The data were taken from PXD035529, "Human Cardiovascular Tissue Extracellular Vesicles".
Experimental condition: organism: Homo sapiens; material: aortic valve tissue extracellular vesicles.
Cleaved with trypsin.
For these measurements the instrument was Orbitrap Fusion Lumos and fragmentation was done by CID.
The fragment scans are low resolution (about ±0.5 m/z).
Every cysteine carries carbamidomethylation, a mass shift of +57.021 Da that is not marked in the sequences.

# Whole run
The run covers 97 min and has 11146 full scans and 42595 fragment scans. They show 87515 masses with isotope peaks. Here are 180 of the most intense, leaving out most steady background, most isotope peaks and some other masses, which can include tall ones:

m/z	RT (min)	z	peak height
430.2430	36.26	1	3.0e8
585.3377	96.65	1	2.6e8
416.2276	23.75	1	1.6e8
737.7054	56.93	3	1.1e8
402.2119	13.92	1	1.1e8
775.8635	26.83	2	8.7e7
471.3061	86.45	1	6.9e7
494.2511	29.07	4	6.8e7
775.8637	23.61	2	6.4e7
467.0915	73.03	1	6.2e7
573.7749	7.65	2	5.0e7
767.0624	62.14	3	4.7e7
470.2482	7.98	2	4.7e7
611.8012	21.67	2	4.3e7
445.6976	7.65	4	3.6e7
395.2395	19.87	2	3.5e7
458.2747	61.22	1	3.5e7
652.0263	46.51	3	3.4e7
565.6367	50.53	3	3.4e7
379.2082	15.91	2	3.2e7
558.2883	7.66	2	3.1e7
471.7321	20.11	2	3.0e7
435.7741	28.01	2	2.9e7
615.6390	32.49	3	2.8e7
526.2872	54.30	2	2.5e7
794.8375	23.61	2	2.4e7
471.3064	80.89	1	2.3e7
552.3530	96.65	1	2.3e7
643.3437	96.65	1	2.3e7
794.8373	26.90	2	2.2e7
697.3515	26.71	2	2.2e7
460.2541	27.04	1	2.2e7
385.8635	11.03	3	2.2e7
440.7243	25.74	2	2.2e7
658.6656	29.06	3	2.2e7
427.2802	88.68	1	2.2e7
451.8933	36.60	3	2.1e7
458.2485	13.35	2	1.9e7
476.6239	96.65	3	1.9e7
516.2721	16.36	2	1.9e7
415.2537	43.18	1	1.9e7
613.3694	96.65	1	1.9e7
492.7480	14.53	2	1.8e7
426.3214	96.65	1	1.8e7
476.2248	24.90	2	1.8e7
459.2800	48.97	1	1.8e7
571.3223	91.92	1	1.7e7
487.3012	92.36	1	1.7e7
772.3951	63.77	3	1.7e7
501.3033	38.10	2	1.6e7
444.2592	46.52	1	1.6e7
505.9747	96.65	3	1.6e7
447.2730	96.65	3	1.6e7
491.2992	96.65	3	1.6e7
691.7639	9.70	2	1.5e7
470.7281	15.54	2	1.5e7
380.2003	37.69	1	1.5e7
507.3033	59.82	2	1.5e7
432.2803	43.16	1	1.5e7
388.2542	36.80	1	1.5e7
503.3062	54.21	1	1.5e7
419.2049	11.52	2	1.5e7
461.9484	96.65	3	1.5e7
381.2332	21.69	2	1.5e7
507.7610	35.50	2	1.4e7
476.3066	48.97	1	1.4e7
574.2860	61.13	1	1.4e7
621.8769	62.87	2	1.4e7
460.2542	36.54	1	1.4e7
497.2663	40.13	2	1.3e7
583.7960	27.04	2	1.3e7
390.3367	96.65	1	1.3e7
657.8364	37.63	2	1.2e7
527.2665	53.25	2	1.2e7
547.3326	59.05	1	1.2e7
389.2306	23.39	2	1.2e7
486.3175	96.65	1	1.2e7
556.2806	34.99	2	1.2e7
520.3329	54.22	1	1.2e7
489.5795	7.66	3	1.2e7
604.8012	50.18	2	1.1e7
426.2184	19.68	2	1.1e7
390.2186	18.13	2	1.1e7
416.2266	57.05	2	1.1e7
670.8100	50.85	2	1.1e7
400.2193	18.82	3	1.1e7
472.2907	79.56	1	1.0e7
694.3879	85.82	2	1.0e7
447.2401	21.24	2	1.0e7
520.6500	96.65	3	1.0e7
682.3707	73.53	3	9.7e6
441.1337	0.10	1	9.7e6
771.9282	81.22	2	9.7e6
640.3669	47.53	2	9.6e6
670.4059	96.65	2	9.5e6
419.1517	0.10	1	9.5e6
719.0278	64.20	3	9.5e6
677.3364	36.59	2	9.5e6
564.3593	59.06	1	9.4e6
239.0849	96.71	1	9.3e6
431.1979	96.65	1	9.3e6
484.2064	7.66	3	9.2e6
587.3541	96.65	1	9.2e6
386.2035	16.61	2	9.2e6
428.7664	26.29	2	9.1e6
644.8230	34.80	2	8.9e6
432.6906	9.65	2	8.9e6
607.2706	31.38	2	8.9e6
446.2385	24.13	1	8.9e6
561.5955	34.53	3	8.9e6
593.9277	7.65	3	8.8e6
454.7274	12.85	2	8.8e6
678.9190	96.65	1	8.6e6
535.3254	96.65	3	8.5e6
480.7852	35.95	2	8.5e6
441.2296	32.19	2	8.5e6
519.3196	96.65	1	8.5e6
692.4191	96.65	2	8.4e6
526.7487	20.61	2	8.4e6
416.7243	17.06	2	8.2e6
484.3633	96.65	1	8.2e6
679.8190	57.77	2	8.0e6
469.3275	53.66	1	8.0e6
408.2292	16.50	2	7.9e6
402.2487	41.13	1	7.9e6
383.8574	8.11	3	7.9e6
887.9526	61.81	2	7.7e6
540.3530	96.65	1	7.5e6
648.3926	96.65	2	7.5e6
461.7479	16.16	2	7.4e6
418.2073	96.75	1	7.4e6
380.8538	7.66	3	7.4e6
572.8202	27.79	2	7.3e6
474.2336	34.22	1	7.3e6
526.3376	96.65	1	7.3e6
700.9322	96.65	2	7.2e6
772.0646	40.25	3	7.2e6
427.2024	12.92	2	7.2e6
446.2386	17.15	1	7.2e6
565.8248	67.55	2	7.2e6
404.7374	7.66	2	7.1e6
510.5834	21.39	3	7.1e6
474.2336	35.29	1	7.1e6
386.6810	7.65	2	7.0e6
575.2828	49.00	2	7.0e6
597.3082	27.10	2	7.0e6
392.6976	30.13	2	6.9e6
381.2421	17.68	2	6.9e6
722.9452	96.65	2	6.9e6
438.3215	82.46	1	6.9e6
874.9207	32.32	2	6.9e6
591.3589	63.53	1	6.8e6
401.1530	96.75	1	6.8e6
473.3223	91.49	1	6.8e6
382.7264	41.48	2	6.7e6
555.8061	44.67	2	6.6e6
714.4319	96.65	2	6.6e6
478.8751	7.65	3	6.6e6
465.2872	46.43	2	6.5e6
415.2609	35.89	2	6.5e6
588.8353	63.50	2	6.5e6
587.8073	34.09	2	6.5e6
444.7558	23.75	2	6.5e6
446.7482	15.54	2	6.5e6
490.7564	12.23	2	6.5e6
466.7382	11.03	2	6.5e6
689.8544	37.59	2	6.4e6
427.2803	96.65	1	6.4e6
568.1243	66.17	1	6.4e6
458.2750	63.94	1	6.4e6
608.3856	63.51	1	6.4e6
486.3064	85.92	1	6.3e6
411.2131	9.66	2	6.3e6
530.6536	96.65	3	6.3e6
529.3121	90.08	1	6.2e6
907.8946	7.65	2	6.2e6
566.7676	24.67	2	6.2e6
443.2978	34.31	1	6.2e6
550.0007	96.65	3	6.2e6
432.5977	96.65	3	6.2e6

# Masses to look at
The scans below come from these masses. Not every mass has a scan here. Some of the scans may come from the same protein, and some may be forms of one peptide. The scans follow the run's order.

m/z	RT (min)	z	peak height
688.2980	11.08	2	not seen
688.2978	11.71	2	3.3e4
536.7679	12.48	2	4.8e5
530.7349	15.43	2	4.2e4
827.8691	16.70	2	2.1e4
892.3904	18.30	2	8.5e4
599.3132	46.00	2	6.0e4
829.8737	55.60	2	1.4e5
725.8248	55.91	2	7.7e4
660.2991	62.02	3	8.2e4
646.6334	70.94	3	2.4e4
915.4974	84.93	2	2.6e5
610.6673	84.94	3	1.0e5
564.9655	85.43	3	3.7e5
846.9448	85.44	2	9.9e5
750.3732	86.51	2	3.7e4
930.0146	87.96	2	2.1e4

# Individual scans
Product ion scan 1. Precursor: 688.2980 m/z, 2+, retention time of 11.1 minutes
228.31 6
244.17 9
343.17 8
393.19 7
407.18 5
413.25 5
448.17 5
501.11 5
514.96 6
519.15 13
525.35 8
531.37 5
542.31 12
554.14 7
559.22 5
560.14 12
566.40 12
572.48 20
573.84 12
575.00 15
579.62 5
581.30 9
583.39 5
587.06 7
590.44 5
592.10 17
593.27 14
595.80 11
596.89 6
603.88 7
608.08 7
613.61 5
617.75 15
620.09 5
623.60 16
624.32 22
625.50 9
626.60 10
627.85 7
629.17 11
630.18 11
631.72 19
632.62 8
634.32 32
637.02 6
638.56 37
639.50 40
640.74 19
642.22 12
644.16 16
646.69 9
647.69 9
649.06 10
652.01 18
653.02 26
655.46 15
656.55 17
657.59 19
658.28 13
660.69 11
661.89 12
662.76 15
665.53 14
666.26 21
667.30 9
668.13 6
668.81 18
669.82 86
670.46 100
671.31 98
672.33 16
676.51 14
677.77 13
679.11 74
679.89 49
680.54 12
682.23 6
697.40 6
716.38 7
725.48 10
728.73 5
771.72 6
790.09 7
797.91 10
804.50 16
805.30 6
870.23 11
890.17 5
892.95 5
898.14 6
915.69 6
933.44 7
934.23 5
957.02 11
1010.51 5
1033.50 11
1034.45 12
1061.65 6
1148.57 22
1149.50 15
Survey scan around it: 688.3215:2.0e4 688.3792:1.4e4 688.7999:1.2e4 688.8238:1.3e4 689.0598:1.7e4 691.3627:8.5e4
Ranked matches:
1) LTQYM(diox)DGSGM(ox)PK [0.85]
2) something unlisted [0.15]
Labelled peaks:
mz,ion
244.17,y2
343.17,b3
448.17,y4
581.30,y10++
592.10,y6
631.72,y11++
679.11,prec-H2O++
870.23,y8
1033.50,y9

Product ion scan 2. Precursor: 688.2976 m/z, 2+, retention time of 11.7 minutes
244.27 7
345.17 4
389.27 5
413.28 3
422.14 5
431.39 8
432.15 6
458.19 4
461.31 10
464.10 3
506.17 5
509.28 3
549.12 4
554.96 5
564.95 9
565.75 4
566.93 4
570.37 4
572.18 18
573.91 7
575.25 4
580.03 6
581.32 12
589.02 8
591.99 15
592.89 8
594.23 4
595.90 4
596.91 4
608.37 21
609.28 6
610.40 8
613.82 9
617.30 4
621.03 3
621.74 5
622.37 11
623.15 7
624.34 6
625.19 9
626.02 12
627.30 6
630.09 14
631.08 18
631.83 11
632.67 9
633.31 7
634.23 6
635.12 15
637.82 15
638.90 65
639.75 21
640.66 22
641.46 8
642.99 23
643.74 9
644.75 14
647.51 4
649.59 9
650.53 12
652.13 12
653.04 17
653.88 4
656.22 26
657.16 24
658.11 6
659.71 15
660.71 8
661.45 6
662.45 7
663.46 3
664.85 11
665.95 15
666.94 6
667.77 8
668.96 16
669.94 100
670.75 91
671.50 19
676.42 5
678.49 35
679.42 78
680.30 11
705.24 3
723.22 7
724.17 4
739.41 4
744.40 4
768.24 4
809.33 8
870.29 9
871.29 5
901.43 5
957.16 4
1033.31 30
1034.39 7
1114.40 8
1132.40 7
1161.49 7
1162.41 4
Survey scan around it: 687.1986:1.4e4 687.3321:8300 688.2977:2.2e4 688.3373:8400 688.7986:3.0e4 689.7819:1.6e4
Same precursor as scan 1. A modification may sit on another residue here, which would move the fragments between the two sites. Shared peaks include that scan's y2, y8, y9, y10++ and y11++.
Ranked matches:
1) LTQYM(ox)DGSGM(diox)PK [0.85]
2) something unlisted [0.15]
Labelled peaks:
mz,ion
244.27,y2
464.10,y4
506.17,b4
581.32,y10++
608.37,y6
609.28,y6 M+1
625.19,a5
631.83,y11++
635.12,b5-H2O
653.04,b5
653.88,b5 M+1
679.42,prec-H2O++
705.24,y7-H2O
723.22,y7
724.17,y7 M+1
768.24,b6
870.29,y8
871.29,y8 M+1
1033.31,y9
1034.39,y9 M+1
1114.40,b10-H2O
1132.40,b10
1161.49,y10
1162.41,y10 M+1

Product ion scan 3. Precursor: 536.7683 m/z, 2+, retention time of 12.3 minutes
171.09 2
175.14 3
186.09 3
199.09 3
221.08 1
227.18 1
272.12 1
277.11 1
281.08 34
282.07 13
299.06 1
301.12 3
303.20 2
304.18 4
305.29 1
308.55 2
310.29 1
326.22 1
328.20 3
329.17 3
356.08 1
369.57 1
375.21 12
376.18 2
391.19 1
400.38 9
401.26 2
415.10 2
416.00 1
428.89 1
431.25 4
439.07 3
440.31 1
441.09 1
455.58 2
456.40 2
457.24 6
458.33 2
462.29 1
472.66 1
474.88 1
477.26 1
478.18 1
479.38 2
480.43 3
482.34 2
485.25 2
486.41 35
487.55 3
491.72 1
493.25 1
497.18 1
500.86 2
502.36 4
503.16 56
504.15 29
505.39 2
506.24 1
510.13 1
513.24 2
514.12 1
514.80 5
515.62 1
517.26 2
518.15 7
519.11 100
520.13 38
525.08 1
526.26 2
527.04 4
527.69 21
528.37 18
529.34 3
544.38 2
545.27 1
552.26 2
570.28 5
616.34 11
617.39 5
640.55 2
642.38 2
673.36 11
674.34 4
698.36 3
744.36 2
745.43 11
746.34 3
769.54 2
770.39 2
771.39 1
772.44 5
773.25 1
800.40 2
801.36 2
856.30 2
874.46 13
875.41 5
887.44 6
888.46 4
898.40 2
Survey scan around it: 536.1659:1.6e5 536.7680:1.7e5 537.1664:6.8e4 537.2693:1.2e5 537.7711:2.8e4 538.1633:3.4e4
Ranked matches:
1) TPEELQAER [0.99]
Labelled peaks:
mz,ion
175.14,y1
199.09,b2
304.18,y2
328.20,b3
375.21,y3
376.18,y3 M+1
457.24,b4
458.33,b4 M+1
486.41,y8++
503.16,y4
527.69,prec-H2O++
552.26,b5-H2O
570.28,b5
616.34,y5
617.39,y5 M+1
698.36,b6
745.43,y6
746.34,y6 M+1
874.46,y7
875.41,y7 M+1
898.40,b8

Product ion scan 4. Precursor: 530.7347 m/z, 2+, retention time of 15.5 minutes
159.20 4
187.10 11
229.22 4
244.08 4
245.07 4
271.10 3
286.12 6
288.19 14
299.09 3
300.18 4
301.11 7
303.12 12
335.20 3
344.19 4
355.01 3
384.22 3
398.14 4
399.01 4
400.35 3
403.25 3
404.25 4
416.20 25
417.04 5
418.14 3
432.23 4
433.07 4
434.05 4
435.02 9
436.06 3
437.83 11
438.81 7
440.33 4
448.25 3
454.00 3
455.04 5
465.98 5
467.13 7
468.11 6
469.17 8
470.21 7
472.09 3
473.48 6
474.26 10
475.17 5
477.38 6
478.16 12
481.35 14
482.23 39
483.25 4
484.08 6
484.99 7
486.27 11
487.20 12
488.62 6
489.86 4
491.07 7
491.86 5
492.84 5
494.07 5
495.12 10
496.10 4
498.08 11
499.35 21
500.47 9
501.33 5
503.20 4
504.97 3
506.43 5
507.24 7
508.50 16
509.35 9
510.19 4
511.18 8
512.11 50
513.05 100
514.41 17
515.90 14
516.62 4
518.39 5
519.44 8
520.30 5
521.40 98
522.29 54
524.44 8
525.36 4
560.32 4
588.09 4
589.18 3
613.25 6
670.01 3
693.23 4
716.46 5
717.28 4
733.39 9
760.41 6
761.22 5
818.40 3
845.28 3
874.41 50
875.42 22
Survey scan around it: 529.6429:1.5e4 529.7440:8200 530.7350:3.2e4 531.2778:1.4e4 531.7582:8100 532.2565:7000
Ranked matches:
1) SVNFDM(diox)TSK [0.90]
Labelled peaks:
mz,ion
159.20,a2
187.10,b2
301.11,b3
335.20,y3
437.83,y7++
448.25,b4
487.20,y8++
498.08,y4
521.40,prec-H2O++
613.25,y5
760.41,y6
874.41,y7
875.42,y7 M+1

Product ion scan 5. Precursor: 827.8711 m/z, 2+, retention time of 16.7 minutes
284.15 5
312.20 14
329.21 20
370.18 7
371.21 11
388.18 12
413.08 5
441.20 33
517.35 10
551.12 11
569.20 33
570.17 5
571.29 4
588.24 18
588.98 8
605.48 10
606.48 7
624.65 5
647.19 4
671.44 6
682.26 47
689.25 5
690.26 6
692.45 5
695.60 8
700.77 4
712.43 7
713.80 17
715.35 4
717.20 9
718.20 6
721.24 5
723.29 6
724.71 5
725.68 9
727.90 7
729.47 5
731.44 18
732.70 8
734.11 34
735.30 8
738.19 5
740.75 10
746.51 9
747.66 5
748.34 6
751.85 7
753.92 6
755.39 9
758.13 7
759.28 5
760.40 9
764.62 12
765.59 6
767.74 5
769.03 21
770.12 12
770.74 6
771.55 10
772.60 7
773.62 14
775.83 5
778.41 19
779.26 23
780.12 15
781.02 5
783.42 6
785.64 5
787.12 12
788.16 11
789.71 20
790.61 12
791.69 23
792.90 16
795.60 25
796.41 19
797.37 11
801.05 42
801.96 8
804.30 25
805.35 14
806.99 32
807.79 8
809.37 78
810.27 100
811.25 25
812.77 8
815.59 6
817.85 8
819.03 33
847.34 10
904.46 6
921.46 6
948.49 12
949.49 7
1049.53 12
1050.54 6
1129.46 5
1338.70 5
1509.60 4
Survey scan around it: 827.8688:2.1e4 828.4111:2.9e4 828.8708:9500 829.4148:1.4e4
Ranked matches:
1) STESSNTTIEDEDVK [0.80]
2) something unlisted [0.20]
Labelled peaks:
mz,ion
588.24,b6-H2O or y5-NH3
605.48,y5
689.25,b7-H2O
690.26,b7-NH3
717.20,y6-NH3
734.11,y13++ or y6
819.03,prec-H2O++
847.34,y7
904.46,b9-NH3
921.46,b9
948.49,y8
949.49,y8 M+1
1049.53,y9

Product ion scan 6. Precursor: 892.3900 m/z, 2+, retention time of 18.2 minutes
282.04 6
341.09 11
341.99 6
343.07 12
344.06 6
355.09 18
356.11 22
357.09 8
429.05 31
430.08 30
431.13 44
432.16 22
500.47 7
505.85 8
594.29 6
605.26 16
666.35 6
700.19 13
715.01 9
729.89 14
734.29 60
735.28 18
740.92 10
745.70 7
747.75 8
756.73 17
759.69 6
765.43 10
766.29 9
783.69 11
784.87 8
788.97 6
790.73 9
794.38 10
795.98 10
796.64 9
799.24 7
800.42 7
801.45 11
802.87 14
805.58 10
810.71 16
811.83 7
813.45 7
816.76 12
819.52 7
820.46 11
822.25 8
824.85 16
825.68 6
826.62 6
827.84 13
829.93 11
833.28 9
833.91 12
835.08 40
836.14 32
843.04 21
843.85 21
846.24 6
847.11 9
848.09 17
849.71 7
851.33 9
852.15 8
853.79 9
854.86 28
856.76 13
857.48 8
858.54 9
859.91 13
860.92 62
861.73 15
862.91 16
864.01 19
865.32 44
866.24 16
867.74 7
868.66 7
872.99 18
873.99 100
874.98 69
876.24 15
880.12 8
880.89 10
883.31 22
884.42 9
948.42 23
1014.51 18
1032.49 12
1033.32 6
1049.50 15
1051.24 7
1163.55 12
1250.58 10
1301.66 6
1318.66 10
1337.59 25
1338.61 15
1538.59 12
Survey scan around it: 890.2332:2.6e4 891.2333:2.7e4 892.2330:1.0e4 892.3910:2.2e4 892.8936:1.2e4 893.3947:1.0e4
Ranked matches:
1) ESTESSNTTIEDEDVK [0.99]
Labelled peaks:
mz,ion
429.05,b4-H2O
605.26,y5
734.29,y6
735.28,b7
827.84,y15++
883.31,prec-H2O++
948.42,y8
1032.49,y9-NH3 or b10-H2O
1049.50,y9
1163.55,y10
1250.58,y11
1337.59,y12
1338.61,y12 M+1
1538.59,b14

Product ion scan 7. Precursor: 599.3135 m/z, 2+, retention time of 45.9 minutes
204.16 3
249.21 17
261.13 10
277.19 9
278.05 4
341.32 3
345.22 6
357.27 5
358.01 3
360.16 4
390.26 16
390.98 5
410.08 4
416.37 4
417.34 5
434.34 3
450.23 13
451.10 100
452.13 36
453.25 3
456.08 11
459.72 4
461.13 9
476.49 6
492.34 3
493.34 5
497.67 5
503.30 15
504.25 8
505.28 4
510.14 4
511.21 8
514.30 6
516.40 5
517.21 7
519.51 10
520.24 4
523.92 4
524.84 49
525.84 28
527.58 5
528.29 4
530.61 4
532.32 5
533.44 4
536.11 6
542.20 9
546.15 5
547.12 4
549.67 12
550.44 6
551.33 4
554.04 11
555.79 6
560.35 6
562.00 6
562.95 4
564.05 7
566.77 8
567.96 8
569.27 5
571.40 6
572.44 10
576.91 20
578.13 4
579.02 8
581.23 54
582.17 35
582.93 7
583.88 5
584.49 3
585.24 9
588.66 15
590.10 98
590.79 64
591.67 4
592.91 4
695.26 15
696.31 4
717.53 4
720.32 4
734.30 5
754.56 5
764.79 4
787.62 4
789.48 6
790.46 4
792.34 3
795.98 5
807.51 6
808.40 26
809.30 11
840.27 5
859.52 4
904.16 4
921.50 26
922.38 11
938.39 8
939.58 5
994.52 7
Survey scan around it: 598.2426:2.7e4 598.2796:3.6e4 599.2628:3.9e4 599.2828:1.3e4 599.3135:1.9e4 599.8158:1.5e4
Ranked matches:
1) YIIIGDM(diox)GVGK [0.90]
Labelled peaks:
mz,ion
204.16,y2
249.21,a2
277.19,b2
360.16,y4
390.26,b3
503.30,b4
560.35,b5
590.10,prec-H2O++
695.26,y7
696.31,y7 M+1
808.40,y8
809.30,y8 M+1
921.50,y9
922.38,y9 M+1
994.52,b9

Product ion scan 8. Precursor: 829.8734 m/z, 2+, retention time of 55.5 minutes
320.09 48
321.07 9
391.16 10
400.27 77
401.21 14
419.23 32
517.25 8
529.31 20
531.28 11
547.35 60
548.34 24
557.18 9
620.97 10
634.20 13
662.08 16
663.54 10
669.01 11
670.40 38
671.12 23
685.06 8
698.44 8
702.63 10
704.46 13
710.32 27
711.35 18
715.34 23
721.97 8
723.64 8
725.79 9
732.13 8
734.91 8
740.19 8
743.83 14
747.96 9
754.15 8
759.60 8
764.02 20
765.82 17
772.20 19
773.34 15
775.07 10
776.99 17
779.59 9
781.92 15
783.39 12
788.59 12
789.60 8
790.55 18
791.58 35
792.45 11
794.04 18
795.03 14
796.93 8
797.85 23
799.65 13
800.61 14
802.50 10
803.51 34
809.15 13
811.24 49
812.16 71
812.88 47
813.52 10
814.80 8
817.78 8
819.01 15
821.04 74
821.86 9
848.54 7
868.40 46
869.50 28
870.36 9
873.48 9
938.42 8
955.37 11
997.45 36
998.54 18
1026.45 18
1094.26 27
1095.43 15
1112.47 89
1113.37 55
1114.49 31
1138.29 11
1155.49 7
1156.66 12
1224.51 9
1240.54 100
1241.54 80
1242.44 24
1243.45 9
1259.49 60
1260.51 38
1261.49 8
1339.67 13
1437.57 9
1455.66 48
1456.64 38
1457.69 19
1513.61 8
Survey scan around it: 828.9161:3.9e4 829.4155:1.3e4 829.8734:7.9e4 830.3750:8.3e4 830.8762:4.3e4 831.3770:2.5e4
Ranked matches:
1) DGFVQDEGTM(diox)FPVGK [0.90]
Labelled peaks:
mz,ion
320.09,b3
391.16,a4
400.27,y4
419.23,b4
529.31,y5-H2O or b5-H2O
547.35,y5
548.34,y5 M+1
620.97,y11++
634.20,a6
670.40,y12++
710.32,y6
743.83,y13++
811.24,y7
821.04,prec-H2O++
848.54,b8
868.40,y8
869.50,y8 M+1
997.45,y9
998.54,y9 M+1
1112.47,y10
1113.37,y10 M+1
1240.54,y11
1241.54,y11 M+1
1259.49,b11
1260.51,b11 M+1
1339.67,y12
1437.57,b13-H2O
1455.66,b13
1456.64,b13 M+1

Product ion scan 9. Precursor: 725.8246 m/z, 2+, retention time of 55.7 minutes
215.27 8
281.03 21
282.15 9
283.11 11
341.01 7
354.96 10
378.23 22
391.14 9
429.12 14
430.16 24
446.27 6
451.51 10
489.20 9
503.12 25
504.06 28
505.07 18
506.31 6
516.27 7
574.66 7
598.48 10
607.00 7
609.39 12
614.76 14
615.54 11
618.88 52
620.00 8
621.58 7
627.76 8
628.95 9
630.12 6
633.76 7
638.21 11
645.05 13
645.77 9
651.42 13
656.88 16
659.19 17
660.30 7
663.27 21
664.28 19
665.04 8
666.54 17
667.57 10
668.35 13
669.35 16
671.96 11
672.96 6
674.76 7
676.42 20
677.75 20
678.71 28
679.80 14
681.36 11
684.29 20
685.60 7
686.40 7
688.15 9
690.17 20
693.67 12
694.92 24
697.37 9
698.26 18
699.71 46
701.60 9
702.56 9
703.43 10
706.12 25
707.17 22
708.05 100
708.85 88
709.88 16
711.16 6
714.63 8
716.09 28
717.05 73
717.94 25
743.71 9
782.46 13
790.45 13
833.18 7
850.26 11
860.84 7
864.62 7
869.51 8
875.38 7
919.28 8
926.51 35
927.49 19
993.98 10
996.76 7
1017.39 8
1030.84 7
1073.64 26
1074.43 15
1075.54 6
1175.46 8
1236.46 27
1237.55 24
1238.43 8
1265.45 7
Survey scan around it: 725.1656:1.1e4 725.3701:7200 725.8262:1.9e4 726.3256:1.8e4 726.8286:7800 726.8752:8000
Ranked matches:
1) TLM(diox)FGSYLDDEK [0.90]
Labelled peaks:
mz,ion
215.27,b2
378.23,b3
391.14,y3
489.20,y4-NH3
618.88,y10++
651.42,b6-H2O
669.35,b6
717.05,prec-H2O++
782.46,y6
869.51,y7
926.51,y8
1073.64,y9
1175.46,b10
1236.46,y10
1237.55,y10 M+1

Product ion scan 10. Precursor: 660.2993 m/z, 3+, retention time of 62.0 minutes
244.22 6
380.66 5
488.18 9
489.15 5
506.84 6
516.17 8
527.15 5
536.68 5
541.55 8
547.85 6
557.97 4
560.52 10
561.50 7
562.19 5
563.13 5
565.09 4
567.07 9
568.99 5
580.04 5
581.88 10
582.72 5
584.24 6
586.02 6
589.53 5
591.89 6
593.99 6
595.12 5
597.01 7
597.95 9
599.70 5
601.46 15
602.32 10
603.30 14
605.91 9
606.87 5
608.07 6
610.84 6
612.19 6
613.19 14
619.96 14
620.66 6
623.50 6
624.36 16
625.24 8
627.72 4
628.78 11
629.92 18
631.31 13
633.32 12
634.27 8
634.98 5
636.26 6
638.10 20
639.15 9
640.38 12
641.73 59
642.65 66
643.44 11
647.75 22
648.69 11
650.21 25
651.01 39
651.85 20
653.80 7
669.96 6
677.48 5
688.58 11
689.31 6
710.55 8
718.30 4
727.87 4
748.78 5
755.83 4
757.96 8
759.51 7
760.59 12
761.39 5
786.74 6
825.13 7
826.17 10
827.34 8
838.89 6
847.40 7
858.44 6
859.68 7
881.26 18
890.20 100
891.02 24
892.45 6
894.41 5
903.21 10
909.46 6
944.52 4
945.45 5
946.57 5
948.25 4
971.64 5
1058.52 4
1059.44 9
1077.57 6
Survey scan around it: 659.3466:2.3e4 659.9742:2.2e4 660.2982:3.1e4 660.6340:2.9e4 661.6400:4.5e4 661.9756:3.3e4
Ranked matches:
1) SLEDDIRSDTSFM(diox)FQR [0.90]
Labelled peaks:
mz,ion
516.17,b9++
567.07,b10++ or y9-H2O++
601.46,b11-H2O++
613.19,y4
760.59,y5
847.40,y6
890.20,y14++
903.21,b15++

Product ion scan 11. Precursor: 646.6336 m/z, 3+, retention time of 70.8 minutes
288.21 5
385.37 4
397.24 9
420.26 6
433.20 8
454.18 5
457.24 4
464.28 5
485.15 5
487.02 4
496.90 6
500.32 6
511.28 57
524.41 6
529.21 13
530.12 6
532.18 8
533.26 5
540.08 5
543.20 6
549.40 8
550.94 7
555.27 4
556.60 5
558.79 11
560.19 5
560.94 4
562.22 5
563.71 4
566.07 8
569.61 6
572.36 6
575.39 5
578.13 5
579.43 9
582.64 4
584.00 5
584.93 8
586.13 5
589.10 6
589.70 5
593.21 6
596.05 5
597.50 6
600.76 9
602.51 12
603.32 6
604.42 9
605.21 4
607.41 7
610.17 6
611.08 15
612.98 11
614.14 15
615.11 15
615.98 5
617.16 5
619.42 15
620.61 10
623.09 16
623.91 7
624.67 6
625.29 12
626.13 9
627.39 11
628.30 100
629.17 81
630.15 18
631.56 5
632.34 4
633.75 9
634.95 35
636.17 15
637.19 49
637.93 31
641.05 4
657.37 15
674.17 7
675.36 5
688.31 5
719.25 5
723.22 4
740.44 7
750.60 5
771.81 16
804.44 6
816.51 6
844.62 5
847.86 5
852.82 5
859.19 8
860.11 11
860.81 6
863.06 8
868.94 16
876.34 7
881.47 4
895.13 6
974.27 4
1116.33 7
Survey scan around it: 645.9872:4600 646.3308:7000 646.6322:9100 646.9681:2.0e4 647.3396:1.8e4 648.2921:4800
Ranked matches:
1) TTPPM(diox)LDSDGSFFLYSK [0.35]
2) something unlisted [0.65]
Labelled peaks:
mz,ion
397.24,y3 or b4
532.18,y9++ or a5
558.79,b11-H2O++
560.19,b5
633.75,y11++
657.37,y5
771.81,y13++ or b14++
804.44,y6

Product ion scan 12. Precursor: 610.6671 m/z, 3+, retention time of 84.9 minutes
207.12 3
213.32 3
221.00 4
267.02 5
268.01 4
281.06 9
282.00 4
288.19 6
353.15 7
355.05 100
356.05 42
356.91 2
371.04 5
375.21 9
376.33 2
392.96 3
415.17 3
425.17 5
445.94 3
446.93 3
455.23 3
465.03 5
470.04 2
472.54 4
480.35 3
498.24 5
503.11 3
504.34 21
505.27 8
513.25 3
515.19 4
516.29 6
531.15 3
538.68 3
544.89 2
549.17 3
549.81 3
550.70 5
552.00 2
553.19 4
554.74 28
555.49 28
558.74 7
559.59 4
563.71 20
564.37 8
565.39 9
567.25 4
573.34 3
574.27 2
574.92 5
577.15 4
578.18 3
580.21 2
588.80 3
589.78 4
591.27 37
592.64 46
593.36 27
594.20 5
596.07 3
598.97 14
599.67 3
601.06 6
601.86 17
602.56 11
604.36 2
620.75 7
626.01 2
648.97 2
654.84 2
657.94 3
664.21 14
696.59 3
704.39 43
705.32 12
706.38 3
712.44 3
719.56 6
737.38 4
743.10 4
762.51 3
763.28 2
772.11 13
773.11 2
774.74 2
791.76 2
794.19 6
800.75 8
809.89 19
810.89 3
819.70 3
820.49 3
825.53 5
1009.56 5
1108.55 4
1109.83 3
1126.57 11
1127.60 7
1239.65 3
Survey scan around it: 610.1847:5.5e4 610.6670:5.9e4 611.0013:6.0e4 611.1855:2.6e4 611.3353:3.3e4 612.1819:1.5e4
Ranked matches:
1) VLDSTPVLDSVLSESLR [0.99]
Labelled peaks:
mz,ion
288.19,y2
375.21,y3
376.33,y3 M+1
415.17,b4
498.24,b5-H2O
504.34,y4
516.29,b5
554.74,b11-H2O++
563.71,b11++
591.27,y5
657.94,y12++
664.21,b13++
704.39,y6
705.32,y6 M+1
712.44,b7
772.11,b15++
809.89,y15++
825.53,b8
1126.57,b11
1127.60,b11 M+1
1239.65,b12

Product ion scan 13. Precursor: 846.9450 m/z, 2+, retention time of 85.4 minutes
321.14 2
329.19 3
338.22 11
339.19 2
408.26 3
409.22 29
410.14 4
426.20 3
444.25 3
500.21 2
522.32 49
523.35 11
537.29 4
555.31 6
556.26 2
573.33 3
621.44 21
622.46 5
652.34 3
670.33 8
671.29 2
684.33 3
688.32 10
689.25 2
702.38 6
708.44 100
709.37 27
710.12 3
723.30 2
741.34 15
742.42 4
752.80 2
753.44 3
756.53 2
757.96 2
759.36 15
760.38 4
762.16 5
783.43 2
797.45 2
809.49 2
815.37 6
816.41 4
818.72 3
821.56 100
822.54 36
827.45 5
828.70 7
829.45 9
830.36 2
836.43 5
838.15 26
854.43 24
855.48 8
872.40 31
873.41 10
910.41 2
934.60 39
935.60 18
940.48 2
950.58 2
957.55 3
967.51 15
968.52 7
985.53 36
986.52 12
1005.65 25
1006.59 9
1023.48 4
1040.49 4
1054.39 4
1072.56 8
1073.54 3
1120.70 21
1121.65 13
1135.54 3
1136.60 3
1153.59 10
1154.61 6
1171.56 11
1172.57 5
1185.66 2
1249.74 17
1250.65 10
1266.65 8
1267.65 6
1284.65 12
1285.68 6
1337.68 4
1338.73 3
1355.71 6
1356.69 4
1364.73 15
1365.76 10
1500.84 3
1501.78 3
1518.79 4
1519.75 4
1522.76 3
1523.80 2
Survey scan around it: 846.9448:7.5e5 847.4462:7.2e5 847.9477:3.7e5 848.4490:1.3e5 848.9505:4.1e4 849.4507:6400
Ranked matches:
1) GLGTDEDAIISVLAYR [0.99]
Labelled peaks:
mz,ion
321.14,y2-NH3
329.19,b4
338.22,y2
409.22,y3
410.14,y3 M+1
426.20,b5-H2O
444.25,b5
522.32,y4
523.35,y4 M+1
555.31,b6-H2O
573.33,b6
621.44,y5
622.46,y5 M+1
670.33,b7-H2O
688.32,b7
689.25,b7 M+1
708.44,y6
709.37,y6 M+1
741.34,b8-H2O
742.42,b8-H2O M+1
759.36,b8
760.38,b8 M+1
821.56,y7
822.54,y7 M+1
838.15,prec-H2O++
854.43,b9-H2O
855.48,b9-H2O M+1
872.40,b9
873.41,b9 M+1
934.60,y8
935.60,y8 M+1
957.55,a10
967.51,b10-H2O
968.52,b10-H2O M+1
985.53,b10
986.52,b10 M+1
1005.65,y9
1006.59,y9 M+1
1072.56,b11
1073.54,b11 M+1
1120.70,y10
1121.65,y10 M+1
1153.59,b12-H2O
1154.61,b12-H2O M+1
1171.56,b12
1172.57,b12 M+1
1249.74,y11
1250.65,y11 M+1
1266.65,b13-H2O
1267.65,b13-H2O M+1
1284.65,b13
1285.68,b13 M+1
1337.68,b14-H2O
1338.73,b14-H2O M+1
1355.71,b14
1356.69,b14 M+1
1364.73,y12
1365.76,y12 M+1
1500.84,b15-H2O
1501.78,b15-H2O M+1
1518.79,b15
1522.76,y14
1523.80,y14 M+1

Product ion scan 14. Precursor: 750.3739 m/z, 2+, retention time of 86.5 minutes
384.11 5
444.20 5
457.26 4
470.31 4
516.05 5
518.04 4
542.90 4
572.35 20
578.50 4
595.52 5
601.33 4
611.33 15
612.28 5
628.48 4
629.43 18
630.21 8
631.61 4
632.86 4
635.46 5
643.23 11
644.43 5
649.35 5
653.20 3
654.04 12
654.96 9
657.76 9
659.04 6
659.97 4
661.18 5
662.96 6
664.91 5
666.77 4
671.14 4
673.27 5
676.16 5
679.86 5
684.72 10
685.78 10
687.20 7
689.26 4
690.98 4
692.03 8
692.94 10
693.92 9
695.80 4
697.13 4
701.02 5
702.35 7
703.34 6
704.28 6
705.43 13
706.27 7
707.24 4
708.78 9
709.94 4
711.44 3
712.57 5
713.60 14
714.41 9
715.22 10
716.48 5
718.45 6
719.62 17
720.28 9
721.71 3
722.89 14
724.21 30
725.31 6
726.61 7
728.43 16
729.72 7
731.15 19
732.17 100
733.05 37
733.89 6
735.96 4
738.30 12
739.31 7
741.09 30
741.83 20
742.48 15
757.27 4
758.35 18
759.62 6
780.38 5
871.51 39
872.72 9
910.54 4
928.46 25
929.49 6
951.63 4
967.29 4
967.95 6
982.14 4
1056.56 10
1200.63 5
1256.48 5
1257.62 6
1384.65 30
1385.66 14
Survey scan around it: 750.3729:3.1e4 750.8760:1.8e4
Ranked matches:
1) GELESILWQAEQP [0.99]
Labelled peaks:
mz,ion
444.20,y4
572.35,y5
611.33,b6-H2O
612.28,b6-H2O M+1
629.43,b6
741.09,prec-H2O++
742.48,b7
758.35,y6
871.51,y7
910.54,b8-H2O
928.46,b8
929.49,b8 M+1
1056.56,b9
1200.63,y10
1384.65,b12
1385.66,b12 M+1

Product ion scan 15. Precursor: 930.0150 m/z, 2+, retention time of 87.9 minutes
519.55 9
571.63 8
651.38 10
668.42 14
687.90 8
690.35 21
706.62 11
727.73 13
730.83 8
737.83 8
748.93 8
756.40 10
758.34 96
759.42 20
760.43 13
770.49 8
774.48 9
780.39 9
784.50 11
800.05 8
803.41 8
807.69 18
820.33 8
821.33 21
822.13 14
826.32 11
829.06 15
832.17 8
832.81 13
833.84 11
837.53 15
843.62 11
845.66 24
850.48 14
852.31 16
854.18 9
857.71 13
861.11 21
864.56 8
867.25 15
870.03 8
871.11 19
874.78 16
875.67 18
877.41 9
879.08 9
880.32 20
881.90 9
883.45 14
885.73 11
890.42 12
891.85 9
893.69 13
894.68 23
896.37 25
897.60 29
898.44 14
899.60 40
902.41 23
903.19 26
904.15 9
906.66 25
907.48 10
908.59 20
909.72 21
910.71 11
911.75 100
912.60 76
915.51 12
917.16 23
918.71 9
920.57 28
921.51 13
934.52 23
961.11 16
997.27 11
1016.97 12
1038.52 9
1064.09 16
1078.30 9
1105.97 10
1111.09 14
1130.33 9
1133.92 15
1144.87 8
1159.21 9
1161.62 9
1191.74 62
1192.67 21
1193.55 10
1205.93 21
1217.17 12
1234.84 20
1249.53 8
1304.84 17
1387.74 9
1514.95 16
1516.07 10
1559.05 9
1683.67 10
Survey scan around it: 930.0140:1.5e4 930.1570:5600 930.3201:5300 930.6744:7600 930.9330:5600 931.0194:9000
Ranked matches:
1) ESQPLLGTVIDGM(diox)LLLK [0.80]
2) something unlisted [0.20]
Labelled peaks:
mz,ion
651.38,b6-NH3
668.42,b6
758.34,y14++
803.41,y7-H2O
821.33,y7
826.32,b8
934.52,y8
1038.52,b10
1191.74,y11
1304.84,y12
1514.95,y14
1516.07,y14 M+1

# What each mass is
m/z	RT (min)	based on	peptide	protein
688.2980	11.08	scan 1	LTQYM(diox)DGSGM(ox)PK	CAMK2D
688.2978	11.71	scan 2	LTQYM(ox)DGSGM(diox)PK	CAMK2D
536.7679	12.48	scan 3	TPEELQAER	CES1
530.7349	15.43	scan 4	SVNFDM(diox)TSK	PDCD6IP
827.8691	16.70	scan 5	STESSNTTIEDEDVK (uncertain)	CAMK2D, if the peptide is right
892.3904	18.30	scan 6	ESTESSNTTIEDEDVK	CAMK2D
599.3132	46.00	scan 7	YIIIGDM(diox)GVGK	RAB14
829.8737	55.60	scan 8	DGFVQDEGTM(diox)FPVGK	C7
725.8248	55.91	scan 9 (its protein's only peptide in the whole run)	TLM(diox)FGSYLDDEK	ORM2 (rests on one peptide)
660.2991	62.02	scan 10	SLEDDIRSDTSFM(diox)FQR	ANXA4
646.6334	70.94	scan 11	TTPPM(diox)LDSDGSFFLYSK (only a guess)	IGHG2 (or a close relative), if the peptide is right
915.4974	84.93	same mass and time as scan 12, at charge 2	VLDSTPVLDSVLSESLR	PTGIS
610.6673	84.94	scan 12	VLDSTPVLDSVLSESLR	PTGIS
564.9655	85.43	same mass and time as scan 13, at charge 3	GLGTDEDAIISVLAYR	ANXA4
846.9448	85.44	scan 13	GLGTDEDAIISVLAYR	ANXA4
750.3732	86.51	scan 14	GELESILWQAEQP	PTGIS
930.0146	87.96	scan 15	ESQPLLGTVIDGM(diox)LLLK (uncertain)	CES1, if the peptide is right

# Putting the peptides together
- Scans 1, 2 and 6: 2 peptides of Calcium/calmodulin-dependent protein kinase type II subunit delta (CAMK2D, Q13557). These scans cover residues 329-344 and 434-445 of its 499 residues. Scan 5 may belong here too.
- Scans 10 and 13: 2 peptides of Annexin A4 (ANXA4, P09525). These scans cover residues 29-44 and 135-150 of its 319 residues.
- Scans 12 and 14: 2 peptides of Prostacyclin synthase (PTGIS, Q16647). These scans cover residues 311-323 and 334-350 of its 500 residues.